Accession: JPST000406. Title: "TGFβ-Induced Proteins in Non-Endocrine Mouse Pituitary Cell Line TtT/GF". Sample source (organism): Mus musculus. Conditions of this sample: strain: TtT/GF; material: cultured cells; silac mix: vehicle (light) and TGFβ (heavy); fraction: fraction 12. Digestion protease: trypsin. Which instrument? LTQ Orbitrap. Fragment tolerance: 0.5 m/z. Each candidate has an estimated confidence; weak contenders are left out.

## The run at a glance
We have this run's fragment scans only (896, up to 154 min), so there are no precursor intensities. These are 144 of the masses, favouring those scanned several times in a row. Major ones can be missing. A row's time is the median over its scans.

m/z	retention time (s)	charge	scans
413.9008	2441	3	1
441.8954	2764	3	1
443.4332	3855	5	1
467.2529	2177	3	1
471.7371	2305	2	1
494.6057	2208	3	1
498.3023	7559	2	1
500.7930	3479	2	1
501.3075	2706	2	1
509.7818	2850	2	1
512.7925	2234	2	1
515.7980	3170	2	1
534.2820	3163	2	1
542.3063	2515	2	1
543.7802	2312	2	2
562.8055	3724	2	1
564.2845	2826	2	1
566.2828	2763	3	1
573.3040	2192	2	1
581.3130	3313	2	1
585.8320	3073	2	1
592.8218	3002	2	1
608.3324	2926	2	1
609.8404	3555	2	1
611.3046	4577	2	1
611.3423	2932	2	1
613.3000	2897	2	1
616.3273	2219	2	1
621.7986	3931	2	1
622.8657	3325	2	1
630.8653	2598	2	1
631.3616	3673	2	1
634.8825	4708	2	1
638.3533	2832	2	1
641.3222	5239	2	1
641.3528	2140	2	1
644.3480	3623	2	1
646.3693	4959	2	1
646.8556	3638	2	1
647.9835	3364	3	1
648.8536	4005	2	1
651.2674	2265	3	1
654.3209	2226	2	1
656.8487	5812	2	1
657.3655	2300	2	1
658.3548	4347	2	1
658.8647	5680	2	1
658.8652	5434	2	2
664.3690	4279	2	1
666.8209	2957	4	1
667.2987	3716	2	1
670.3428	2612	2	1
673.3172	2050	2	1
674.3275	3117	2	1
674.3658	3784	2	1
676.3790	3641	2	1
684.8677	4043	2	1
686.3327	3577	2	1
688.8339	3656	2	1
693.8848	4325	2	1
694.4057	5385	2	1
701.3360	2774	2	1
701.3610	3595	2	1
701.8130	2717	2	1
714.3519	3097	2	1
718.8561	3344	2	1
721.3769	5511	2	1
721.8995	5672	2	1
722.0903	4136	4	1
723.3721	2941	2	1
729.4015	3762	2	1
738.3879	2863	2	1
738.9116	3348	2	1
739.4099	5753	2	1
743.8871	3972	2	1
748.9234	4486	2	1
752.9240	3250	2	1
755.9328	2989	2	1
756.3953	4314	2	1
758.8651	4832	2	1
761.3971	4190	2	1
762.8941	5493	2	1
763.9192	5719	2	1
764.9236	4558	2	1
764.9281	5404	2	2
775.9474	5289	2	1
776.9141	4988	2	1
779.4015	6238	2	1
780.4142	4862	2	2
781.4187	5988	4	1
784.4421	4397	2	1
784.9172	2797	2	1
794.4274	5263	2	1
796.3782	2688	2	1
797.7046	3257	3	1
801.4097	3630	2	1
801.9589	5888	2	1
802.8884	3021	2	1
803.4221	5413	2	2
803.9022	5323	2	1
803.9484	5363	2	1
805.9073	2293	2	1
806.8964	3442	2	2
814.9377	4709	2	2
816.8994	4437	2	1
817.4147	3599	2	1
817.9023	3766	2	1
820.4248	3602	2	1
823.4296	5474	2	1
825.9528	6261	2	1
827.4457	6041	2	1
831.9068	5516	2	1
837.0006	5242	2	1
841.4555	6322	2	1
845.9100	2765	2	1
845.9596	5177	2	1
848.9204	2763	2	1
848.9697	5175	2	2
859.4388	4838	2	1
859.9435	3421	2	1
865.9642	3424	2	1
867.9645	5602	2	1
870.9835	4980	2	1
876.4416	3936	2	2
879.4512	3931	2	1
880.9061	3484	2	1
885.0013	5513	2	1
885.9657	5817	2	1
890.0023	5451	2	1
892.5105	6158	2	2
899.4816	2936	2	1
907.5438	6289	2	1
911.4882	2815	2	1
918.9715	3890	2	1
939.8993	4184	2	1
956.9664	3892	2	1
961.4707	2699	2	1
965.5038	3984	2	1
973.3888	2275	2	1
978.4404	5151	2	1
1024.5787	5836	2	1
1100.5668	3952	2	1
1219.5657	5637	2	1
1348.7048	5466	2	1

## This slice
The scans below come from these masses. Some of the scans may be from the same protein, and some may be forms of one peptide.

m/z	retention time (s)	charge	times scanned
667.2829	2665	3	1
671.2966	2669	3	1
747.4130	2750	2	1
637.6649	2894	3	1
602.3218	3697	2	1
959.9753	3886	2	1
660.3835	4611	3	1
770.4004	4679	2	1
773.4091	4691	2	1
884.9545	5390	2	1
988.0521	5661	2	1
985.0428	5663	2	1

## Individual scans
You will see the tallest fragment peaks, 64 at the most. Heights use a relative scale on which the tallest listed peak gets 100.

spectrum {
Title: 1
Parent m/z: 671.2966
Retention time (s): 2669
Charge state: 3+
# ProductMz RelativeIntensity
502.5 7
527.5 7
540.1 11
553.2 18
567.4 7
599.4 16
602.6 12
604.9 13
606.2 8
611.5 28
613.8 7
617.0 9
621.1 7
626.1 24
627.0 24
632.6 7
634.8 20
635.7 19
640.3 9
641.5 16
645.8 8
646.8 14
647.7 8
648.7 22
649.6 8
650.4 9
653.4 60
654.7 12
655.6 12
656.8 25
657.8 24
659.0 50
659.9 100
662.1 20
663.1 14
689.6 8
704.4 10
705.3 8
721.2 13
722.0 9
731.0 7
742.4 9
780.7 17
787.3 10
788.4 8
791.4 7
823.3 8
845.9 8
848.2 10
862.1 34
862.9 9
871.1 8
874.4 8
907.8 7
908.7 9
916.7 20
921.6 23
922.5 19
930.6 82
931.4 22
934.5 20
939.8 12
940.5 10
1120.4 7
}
Leading candidate: C(+57.02)R(+6.02)DDSFFGETSHNYHK(+6.02)
Match confidence: 0.99
Source protein: Matrin-3 (Matr3, Q8K310)
Ions assigned: 540.1 -> y_9^2; 553.2 -> b_4; 567.4 -> y_4; 611.5 -> b_10^2; 640.3 -> b_5; 645.8 -> b_11-H2O^2; 654.7 -> b_11^2; 704.4 -> y_5; 787.3 -> b_6; 791.4 -> y_6; 862.1 -> b_14^2; 874.4 -> y_7-H2O; 930.6 -> b_15^2; 934.5 -> b_7; 1120.4 -> b_9

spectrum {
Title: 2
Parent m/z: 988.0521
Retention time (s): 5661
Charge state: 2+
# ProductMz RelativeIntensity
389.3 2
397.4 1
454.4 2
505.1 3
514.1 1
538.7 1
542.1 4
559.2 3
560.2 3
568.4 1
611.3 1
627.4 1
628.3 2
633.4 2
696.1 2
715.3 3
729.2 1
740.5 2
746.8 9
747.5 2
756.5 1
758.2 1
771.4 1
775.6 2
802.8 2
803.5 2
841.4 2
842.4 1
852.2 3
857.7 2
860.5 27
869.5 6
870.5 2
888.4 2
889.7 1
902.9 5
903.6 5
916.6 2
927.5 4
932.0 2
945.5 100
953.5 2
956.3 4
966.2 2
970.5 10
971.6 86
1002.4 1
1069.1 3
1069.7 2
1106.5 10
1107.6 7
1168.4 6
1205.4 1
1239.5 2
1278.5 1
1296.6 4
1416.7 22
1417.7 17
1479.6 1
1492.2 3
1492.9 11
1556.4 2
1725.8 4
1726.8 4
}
Leading candidate: IGPYQPNVPVGIDYVIPK(+6.02)
Match confidence: 0.65
Source protein: Matrin-3 (Matr3, Q8K310), if the peptide is right
Ions assigned: 505.1 -> y_9^2; 542.1 -> b_5-NH3; 559.2 -> b_5; 869.5 -> b_8; 870.5 -> b_8+i; 902.9 -> y_16^2; 1106.5 -> y_10; 1107.6 -> y_10+i; 1416.7 -> y_13; 1417.7 -> y_13+i; 1725.8 -> b_16; 1726.8 -> b_16+i

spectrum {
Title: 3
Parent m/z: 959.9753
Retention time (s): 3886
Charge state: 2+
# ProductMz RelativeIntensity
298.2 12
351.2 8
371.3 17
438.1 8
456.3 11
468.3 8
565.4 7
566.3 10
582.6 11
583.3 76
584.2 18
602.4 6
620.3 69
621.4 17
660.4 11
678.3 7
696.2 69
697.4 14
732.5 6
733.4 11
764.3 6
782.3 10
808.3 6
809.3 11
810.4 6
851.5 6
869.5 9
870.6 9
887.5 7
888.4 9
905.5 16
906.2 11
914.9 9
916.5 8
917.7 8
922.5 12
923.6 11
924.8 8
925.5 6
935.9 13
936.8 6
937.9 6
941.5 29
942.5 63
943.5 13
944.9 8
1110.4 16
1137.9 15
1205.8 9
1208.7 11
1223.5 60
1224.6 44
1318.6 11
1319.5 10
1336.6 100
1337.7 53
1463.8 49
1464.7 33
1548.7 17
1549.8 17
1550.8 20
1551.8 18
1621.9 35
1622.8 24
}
Leading candidate: HC(+57.02)ASPSAASQLILPDSMK(+6.02)
Match confidence: 0.99
Source protein: SEC24 homolog D, COPII coat complex component (Sec24d, Q6NXL1)
Ions assigned: 298.2 -> b_2; 351.2 -> b_3-H2O; 371.3 -> y_3; 438.1 -> b_4-H2O; 456.3 -> b_4; 468.3 -> y_4-H2O; 565.4 -> y_5-H2O; 566.3 -> y_5-NH3; 583.3 -> y_5; 584.2 -> y_5+i; 678.3 -> y_6-H2O; 696.2 -> y_6; 697.4 -> y_6+i; 732.5 -> y_14^2; 764.3 -> b_8-H2O; 782.3 -> b_8; 809.3 -> y_7 or b_16-H2O^2; 851.5 -> b_9-H2O; 905.5 -> y_8-NH3; 922.5 -> y_8; 1110.4 -> b_11; 1208.7 -> y_11; 1223.5 -> b_12; 1224.6 -> b_12+i; 1318.6 -> b_13-H2O; 1319.5 -> b_13-H2O+i; 1336.6 -> b_13; 1337.7 -> b_13+i; 1463.8 -> y_14; 1464.7 -> y_14+i; 1548.7 -> b_15; 1549.8 -> b_15+i; 1550.8 -> y_15; 1551.8 -> y_15+i; 1621.9 -> y_16; 1622.8 -> y_16+i

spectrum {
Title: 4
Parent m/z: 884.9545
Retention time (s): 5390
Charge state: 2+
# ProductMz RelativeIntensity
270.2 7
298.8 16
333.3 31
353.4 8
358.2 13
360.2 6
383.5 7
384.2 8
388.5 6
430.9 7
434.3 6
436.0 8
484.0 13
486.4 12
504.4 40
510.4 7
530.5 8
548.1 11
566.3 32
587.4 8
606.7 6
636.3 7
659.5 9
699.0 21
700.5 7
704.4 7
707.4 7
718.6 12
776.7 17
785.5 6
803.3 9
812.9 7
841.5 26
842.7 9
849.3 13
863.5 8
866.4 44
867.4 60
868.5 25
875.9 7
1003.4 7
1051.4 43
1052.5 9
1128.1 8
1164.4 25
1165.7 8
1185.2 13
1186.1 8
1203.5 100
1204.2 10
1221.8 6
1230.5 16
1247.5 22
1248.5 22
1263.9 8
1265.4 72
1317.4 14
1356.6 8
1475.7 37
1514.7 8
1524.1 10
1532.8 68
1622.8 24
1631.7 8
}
Leading candidate: HVNTNPLC(+57.02)DLTPIFK
Match confidence: 0.99
Source protein: Nuclear pore complex protein Nup50 (Nup50, Q9JIH2)
Ions assigned: 333.3 -> b_3-H2O; 434.3 -> b_4-H2O; 486.4 -> y_4-H2O; 504.4 -> y_4; 548.1 -> b_5-H2O; 566.3 -> b_5; 587.4 -> y_5-H2O; 659.5 -> y_11^2; 718.6 -> y_6; 875.9 -> precursor-H2O^2; 1051.4 -> b_9; 1052.5 -> b_9+i; 1164.4 -> b_10; 1203.5 -> y_10; 1247.5 -> b_11-H2O; 1265.4 -> b_11; 1317.4 -> y_11; 1475.7 -> b_13; 1514.7 -> y_13-H2O; 1532.8 -> y_13; 1622.8 -> b_14; 1631.7 -> y_14

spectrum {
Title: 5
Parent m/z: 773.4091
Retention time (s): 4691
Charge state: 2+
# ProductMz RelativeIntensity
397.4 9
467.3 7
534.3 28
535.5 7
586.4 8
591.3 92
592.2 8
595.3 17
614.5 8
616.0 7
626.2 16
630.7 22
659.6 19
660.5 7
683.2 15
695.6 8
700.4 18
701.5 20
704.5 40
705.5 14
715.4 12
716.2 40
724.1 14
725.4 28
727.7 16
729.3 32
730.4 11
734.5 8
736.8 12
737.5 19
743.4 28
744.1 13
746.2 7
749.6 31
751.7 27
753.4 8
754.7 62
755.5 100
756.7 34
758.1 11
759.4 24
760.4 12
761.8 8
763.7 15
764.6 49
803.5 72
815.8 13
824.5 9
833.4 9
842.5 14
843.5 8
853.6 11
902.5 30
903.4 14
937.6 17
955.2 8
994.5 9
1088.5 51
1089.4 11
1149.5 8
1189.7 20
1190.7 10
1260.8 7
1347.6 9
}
Leading candidate: DLGATWVVLGHSER(+6.02)
Match confidence: 0.99
Source protein: Triosephosphate isomerase (Tpi1, P17751)
Ions assigned: 397.4 -> y_3; 534.3 -> y_4; 535.5 -> y_4+i; 586.4 -> y_10-H2O^2; 591.3 -> y_5; 592.2 -> y_5+i; 595.3 -> y_10^2; 659.6 -> y_12^2; 704.5 -> y_6; 705.5 -> y_6+i; 715.4 -> a_7; 716.2 -> y_13^2; 725.4 -> b_7-H2O; 743.4 -> b_7; 764.6 -> precursor-H2O^2; 803.5 -> y_7; 824.5 -> b_8-H2O; 842.5 -> b_8; 843.5 -> b_8+i; 902.5 -> y_8; 903.4 -> y_8+i; 937.6 -> b_9-H2O; 994.5 -> b_10-H2O; 1088.5 -> y_9; 1089.4 -> y_9+i; 1149.5 -> b_11; 1189.7 -> y_10; 1190.7 -> y_10+i; 1260.8 -> y_11; 1347.6 -> b_13-H2O

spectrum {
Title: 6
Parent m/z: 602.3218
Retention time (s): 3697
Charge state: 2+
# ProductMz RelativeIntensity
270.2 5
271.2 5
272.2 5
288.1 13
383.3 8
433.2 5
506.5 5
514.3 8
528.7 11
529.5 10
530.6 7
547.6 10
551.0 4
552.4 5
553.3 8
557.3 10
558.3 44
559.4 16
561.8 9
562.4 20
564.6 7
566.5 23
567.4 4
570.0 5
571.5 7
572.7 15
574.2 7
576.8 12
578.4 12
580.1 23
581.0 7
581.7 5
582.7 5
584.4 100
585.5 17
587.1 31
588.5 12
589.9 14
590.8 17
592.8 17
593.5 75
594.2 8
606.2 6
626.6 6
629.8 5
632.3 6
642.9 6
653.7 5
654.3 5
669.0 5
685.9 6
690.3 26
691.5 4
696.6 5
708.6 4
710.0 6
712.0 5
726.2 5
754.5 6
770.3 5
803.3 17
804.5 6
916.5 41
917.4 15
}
Leading candidate: unidentified

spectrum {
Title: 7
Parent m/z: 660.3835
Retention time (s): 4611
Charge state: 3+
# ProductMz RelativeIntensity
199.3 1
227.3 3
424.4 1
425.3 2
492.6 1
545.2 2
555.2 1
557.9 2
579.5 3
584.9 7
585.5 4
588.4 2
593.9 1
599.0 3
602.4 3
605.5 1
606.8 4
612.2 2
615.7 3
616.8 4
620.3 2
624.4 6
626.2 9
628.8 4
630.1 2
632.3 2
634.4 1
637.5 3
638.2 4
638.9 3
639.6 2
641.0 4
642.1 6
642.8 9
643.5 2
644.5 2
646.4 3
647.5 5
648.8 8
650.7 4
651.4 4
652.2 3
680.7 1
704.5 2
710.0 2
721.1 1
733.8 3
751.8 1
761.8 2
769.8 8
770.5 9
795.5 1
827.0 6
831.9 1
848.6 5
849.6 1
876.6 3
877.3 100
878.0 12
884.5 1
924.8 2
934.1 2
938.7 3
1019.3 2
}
Leading candidate: LITINQQWK(+6.02)PVEELQK(+6.02)
Match confidence: 0.99
Source protein: Normal mucosa of esophagus-specific gene 1 protein (Nmes1, Q810Q5)
Ions assigned: 227.3 -> b_2; 584.9 -> y_9^2; 648.8 -> y_10^2; 769.8 -> y_12^2; 848.6 -> y_7; 849.6 -> y_7+i; 877.3 -> y_14^2

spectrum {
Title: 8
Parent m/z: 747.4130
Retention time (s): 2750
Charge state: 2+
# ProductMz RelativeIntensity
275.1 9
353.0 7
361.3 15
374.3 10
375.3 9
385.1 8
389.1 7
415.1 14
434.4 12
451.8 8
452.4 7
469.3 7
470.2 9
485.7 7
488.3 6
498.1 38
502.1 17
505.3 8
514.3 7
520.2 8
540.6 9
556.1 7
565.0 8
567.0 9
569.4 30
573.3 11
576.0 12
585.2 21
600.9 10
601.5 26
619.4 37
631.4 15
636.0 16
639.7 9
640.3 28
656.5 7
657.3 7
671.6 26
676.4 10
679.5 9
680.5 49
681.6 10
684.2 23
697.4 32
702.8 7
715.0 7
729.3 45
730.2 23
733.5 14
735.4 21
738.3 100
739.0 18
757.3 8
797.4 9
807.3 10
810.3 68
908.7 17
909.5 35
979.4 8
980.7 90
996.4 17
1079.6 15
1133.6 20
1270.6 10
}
Leading candidate: VDEAVAVLQAHHAK(+6.02)
Match confidence: 0.99
Source protein: Polyadenylate-binding protein (Pabpc4, Q6PHQ9)
Ions assigned: 361.3 -> y_3; 415.1 -> b_4; 498.1 -> y_4; 514.3 -> b_5; 540.6 -> y_10^2; 569.4 -> y_5; 576.0 -> y_11^2; 585.2 -> b_6; 636.0 -> b_12^2; 640.3 -> y_12^2; 679.5 -> y_6-H2O; 684.2 -> b_7; 697.4 -> y_6; 738.3 -> precursor-H2O^2; 797.4 -> b_8; 810.3 -> y_7; 909.5 -> y_8; 979.4 -> b_10-NH3; 980.7 -> y_9; 996.4 -> b_10; 1079.6 -> y_10; 1133.6 -> b_11; 1270.6 -> b_12

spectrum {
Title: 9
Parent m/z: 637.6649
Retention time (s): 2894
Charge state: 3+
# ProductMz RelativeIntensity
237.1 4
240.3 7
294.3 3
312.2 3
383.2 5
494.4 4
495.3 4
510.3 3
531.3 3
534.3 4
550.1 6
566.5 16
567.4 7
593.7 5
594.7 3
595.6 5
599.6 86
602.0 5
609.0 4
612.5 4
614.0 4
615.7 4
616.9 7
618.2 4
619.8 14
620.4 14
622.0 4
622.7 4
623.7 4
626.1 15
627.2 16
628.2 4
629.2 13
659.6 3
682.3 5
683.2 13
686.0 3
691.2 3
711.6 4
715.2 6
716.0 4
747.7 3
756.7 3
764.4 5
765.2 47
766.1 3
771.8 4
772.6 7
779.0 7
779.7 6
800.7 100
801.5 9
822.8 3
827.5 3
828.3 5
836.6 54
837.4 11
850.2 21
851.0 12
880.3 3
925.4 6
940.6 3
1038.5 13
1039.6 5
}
Leading candidate: DPVAFQHQHQQLLESK(+6.02)
Match confidence: 0.99
Source protein: Large subunit GTPase 1 homolog (Lsg1, Q3UM18)
Ions assigned: 240.3 -> y_2; 312.2 -> b_3; 383.2 -> b_4; 599.6 -> y_15^3; 627.2 -> y_10^2; 765.2 -> y_12^2; 800.7 -> y_13^2; 836.6 -> b_14^2; 850.2 -> y_14^2

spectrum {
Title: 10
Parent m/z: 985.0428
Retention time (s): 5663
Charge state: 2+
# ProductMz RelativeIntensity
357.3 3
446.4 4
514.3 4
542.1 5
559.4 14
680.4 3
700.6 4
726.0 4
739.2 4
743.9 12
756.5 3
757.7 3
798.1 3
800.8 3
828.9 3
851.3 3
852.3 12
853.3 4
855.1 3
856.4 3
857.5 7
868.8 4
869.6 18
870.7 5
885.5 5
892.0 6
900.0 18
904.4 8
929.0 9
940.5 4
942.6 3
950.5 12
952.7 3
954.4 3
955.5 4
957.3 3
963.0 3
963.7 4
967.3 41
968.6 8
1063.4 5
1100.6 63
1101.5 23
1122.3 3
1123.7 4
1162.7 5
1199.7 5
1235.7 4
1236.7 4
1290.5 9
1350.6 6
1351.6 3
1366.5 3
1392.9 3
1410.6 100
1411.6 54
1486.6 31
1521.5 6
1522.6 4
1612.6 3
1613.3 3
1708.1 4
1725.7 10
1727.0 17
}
Leading candidate: IGPYQPNVPVGIDYVIPK
Match confidence: 0.99
Source protein: Matrin-3 (Matr3, Q8K310)
Ions assigned: 357.3 -> y_3; 542.1 -> b_5-NH3; 559.4 -> b_5; 852.3 -> b_8-NH3; 853.3 -> b_8-NH3+i; 869.6 -> b_8; 870.7 -> b_8+i; 900.0 -> y_16^2; 904.4 -> y_8; 1100.6 -> y_10; 1101.5 -> y_10+i; 1122.3 -> b_11; 1199.7 -> y_11; 1235.7 -> b_12; 1236.7 -> b_12+i; 1350.6 -> b_13; 1351.6 -> b_13+i; 1410.6 -> y_13; 1411.6 -> y_13+i; 1612.6 -> b_15; 1725.7 -> b_16

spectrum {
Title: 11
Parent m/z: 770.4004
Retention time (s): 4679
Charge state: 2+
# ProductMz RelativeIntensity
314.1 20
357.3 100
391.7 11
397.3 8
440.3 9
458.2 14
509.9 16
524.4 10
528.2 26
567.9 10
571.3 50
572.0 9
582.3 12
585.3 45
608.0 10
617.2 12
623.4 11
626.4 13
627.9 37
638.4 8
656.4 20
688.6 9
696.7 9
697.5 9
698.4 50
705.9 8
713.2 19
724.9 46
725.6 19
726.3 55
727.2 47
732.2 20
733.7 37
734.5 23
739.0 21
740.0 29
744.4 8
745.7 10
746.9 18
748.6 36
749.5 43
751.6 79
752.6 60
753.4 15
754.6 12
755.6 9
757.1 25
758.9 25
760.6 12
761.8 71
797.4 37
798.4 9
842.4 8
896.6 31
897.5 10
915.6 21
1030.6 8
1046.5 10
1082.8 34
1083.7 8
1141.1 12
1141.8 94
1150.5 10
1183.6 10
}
Relative to scan 5, this peptide measures about 6.02 Da lighter. Recurring here: scan 5's b_8. Moved by the same mass: that scan's y_4 to 528.2, y_5 to 585.3, y_6 to 698.4, y_7 to 797.4, y_8 to 896.6.
Leading candidate: DLGATWVVLGHSER
Match confidence: 0.99
Source protein: Triosephosphate isomerase (Tpi1, P17751)
Ions assigned: 357.3 -> b_4; 440.3 -> b_5-H2O; 458.2 -> b_5; 528.2 -> y_4; 585.3 -> y_5; 626.4 -> b_6-H2O; 627.9 -> y_11^2; 656.4 -> y_12^2; 698.4 -> y_6; 713.2 -> y_13^2; 761.8 -> precursor-H2O^2; 797.4 -> y_7; 798.4 -> y_7+i; 842.4 -> b_8; 896.6 -> y_8; 897.5 -> y_8+i; 1082.8 -> y_9; 1083.7 -> y_9+i; 1183.6 -> y_10

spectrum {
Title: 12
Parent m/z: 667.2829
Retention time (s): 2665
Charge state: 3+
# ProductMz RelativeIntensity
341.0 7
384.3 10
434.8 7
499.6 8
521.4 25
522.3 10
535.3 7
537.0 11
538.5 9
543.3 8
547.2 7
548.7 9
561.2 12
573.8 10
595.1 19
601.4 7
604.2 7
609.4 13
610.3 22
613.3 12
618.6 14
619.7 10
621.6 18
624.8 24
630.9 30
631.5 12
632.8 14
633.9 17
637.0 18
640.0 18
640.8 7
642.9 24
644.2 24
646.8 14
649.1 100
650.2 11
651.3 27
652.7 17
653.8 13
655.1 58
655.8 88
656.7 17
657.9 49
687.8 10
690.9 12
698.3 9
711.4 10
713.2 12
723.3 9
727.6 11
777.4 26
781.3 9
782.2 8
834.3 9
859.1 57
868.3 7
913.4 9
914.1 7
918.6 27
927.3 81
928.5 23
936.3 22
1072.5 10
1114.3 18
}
Leading candidate: C(+57.02)RDDSFFGETSHNYHK
Match confidence: 0.99
Source protein: Matrin-3 (Matr3, Q8K310)
Ions assigned: 537.0 -> y_9^2; 547.2 -> b_4; 561.2 -> y_4; 601.4 -> y_10-H2O^2; 610.3 -> y_10^2; 698.3 -> y_5; 711.4 -> b_12-H2O^2; 727.6 -> y_12^2; 777.4 -> b_13^2; 781.3 -> b_6; 859.1 -> b_14^2; 868.3 -> y_7-H2O; 927.3 -> b_15^2; 1072.5 -> y_9; 1114.3 -> b_9

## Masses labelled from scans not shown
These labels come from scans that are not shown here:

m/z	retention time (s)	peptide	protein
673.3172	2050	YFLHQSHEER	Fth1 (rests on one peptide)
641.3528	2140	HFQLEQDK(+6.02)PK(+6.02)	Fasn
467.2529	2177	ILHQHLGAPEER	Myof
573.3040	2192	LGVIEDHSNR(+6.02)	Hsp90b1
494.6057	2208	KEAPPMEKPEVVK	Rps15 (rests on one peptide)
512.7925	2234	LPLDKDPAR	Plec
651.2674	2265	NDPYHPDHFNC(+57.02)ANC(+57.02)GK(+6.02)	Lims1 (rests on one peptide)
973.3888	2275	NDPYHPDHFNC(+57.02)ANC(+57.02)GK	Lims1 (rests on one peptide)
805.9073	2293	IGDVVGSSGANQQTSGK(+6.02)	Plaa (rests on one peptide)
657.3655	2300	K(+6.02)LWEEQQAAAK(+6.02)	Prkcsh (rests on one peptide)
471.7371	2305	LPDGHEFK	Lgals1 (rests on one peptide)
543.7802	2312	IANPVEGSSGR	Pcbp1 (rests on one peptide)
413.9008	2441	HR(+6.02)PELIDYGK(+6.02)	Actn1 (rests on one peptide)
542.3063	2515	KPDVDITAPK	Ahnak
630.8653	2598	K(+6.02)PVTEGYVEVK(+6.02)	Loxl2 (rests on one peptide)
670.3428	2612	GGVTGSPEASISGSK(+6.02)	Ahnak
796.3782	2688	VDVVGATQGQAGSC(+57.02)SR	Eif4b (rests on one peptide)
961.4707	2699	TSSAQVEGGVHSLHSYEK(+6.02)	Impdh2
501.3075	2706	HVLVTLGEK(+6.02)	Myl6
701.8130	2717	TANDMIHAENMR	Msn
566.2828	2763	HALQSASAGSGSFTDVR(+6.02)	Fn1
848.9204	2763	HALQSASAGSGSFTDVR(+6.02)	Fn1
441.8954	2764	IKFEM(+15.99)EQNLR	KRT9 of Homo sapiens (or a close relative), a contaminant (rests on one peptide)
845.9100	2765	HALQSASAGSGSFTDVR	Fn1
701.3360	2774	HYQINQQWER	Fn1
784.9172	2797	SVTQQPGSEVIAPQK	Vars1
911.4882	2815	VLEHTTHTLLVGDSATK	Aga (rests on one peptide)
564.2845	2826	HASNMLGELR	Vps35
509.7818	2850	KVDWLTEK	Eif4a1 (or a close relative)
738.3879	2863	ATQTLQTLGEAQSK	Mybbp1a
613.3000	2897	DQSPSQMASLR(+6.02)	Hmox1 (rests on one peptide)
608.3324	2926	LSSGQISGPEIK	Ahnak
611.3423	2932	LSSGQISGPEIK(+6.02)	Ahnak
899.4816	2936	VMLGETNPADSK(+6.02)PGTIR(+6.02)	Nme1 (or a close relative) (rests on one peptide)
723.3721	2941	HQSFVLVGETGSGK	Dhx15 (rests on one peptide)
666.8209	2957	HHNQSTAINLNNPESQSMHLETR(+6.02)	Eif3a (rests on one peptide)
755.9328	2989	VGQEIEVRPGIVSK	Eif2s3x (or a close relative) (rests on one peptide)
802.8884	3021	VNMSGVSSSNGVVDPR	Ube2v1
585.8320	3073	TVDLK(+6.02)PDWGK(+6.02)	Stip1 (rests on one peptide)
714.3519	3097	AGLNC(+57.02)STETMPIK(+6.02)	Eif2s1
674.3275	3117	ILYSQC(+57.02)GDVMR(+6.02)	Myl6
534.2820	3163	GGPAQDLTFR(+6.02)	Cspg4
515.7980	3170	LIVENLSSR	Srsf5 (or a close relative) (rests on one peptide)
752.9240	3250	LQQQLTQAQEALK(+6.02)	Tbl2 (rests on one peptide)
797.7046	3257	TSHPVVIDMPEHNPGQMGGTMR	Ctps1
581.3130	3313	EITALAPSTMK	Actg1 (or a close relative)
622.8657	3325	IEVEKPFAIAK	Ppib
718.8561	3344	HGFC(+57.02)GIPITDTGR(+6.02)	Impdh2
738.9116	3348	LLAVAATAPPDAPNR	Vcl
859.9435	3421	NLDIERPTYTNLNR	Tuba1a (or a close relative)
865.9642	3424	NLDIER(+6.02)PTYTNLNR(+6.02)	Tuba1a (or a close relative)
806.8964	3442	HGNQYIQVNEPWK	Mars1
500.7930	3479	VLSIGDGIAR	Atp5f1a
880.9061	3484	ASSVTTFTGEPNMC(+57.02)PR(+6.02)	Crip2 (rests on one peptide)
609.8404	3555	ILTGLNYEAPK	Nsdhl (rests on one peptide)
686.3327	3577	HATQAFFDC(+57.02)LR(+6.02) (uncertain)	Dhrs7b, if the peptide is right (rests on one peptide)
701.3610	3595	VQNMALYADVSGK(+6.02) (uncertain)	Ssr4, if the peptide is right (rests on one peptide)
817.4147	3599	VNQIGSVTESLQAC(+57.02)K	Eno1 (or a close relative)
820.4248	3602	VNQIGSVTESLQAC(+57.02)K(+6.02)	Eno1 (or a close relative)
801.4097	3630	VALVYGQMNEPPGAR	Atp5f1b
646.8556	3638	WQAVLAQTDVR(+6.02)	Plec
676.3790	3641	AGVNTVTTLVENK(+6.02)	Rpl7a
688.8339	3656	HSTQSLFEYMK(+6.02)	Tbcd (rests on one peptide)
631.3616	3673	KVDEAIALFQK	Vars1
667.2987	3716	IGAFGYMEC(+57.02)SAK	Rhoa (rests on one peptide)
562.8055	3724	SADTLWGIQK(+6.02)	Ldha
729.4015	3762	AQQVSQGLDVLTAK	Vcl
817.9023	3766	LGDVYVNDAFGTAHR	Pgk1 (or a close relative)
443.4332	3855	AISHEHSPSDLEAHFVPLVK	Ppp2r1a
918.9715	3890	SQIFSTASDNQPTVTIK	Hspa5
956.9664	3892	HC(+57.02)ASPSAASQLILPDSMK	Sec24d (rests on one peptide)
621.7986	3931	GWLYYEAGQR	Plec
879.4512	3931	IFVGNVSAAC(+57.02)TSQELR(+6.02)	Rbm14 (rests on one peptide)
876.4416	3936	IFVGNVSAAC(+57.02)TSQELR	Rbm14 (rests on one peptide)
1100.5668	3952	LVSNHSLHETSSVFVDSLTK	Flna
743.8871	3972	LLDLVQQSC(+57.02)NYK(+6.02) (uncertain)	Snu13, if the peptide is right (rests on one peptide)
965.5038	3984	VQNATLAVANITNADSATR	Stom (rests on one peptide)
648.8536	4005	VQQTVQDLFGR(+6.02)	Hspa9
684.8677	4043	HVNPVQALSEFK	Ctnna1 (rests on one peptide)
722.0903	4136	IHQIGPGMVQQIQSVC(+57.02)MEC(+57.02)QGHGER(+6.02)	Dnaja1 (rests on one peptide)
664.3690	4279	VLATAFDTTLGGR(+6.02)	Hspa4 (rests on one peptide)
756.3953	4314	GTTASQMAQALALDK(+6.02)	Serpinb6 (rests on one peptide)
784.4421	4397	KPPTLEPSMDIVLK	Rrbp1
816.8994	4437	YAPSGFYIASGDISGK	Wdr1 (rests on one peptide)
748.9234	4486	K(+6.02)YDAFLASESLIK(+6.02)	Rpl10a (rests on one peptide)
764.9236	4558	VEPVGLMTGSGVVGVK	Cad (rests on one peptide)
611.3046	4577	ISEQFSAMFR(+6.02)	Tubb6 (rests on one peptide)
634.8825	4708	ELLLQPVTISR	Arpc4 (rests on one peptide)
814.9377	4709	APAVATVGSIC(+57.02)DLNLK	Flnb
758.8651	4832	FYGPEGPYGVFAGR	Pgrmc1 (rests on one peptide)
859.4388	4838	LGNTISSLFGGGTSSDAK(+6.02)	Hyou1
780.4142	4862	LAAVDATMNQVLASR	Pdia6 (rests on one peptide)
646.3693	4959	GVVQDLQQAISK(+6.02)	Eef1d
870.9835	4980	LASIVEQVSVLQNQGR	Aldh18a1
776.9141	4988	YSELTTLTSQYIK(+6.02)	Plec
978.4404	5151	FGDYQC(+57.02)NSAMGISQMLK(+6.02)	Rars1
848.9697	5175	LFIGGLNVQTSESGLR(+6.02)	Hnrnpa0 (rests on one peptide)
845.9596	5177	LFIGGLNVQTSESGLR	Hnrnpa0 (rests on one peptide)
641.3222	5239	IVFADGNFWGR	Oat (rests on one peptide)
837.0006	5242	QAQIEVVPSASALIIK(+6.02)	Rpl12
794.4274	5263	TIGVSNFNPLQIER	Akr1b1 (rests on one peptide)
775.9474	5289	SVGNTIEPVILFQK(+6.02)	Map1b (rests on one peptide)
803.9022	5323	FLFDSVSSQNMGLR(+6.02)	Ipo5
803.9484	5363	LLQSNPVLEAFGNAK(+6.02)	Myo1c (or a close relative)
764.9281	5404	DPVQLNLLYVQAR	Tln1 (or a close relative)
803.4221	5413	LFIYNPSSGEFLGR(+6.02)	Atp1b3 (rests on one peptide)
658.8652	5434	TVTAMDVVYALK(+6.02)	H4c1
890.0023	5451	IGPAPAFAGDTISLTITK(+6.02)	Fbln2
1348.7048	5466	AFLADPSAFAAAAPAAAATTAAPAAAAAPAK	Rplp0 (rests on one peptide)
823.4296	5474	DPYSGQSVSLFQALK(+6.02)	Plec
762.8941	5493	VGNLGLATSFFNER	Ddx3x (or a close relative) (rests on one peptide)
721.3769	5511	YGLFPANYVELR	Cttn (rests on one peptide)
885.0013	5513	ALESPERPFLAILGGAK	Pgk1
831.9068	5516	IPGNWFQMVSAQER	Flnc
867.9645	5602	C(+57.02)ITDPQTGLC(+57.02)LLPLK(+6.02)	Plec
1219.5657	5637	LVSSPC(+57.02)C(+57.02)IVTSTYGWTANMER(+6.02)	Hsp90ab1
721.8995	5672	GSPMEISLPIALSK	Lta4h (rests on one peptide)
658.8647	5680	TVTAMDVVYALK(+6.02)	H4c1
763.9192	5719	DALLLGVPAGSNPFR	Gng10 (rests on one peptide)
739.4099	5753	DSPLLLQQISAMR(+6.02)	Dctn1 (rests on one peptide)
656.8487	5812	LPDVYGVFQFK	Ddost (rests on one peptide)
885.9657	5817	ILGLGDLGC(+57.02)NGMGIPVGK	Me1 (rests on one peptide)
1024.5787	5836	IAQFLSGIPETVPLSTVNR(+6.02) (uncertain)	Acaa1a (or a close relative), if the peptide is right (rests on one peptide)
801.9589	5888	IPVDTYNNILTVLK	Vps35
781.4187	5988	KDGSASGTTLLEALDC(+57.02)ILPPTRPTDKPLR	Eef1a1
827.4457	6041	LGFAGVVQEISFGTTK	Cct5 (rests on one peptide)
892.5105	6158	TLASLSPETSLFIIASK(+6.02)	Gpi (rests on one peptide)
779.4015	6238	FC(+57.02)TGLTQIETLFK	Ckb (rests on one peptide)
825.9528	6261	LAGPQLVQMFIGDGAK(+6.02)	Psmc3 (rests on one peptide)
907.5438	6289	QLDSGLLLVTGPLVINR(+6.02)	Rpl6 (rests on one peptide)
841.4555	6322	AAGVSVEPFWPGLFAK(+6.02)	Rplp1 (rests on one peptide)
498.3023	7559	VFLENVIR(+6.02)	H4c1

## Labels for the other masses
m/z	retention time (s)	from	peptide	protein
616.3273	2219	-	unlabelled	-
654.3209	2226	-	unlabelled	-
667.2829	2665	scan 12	C(+57.02)RDDSFFGETSHNYHK	Matr3
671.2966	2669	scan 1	C(+57.02)R(+6.02)DDSFFGETSHNYHK(+6.02)	Matr3
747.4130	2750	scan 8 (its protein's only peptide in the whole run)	VDEAVAVLQAHHAK(+6.02)	Pabpc4 (rests on one peptide)
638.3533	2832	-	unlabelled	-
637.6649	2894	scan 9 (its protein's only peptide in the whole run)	DPVAFQHQHQQLLESK(+6.02)	Lsg1 (rests on one peptide)
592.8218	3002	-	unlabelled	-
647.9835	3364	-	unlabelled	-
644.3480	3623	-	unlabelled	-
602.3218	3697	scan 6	unlabelled	-
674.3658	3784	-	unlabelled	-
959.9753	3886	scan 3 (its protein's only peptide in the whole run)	HC(+57.02)ASPSAASQLILPDSMK(+6.02)	Sec24d (rests on one peptide)
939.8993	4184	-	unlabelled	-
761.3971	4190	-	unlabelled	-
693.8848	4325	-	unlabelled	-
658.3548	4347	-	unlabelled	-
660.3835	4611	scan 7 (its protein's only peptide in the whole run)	LITINQQWK(+6.02)PVEELQK(+6.02)	Nmes1 (rests on one peptide)
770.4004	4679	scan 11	DLGATWVVLGHSER	Tpi1
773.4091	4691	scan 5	DLGATWVVLGHSER(+6.02)	Tpi1
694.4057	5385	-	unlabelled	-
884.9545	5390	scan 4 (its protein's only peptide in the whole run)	HVNTNPLC(+57.02)DLTPIFK	Nup50 (rests on one peptide)
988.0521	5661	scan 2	IGPYQPNVPVGIDYVIPK(+6.02) (uncertain)	Matr3, if the peptide is right
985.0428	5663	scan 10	IGPYQPNVPVGIDYVIPK	Matr3

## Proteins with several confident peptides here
- Scans 1, 10 and 12: 2 peptides of Matrin-3 (Matr3, Q8K310). These scans cover residues 230-245 and 780-797 of its 846 residues. Scan 2 may belong here too.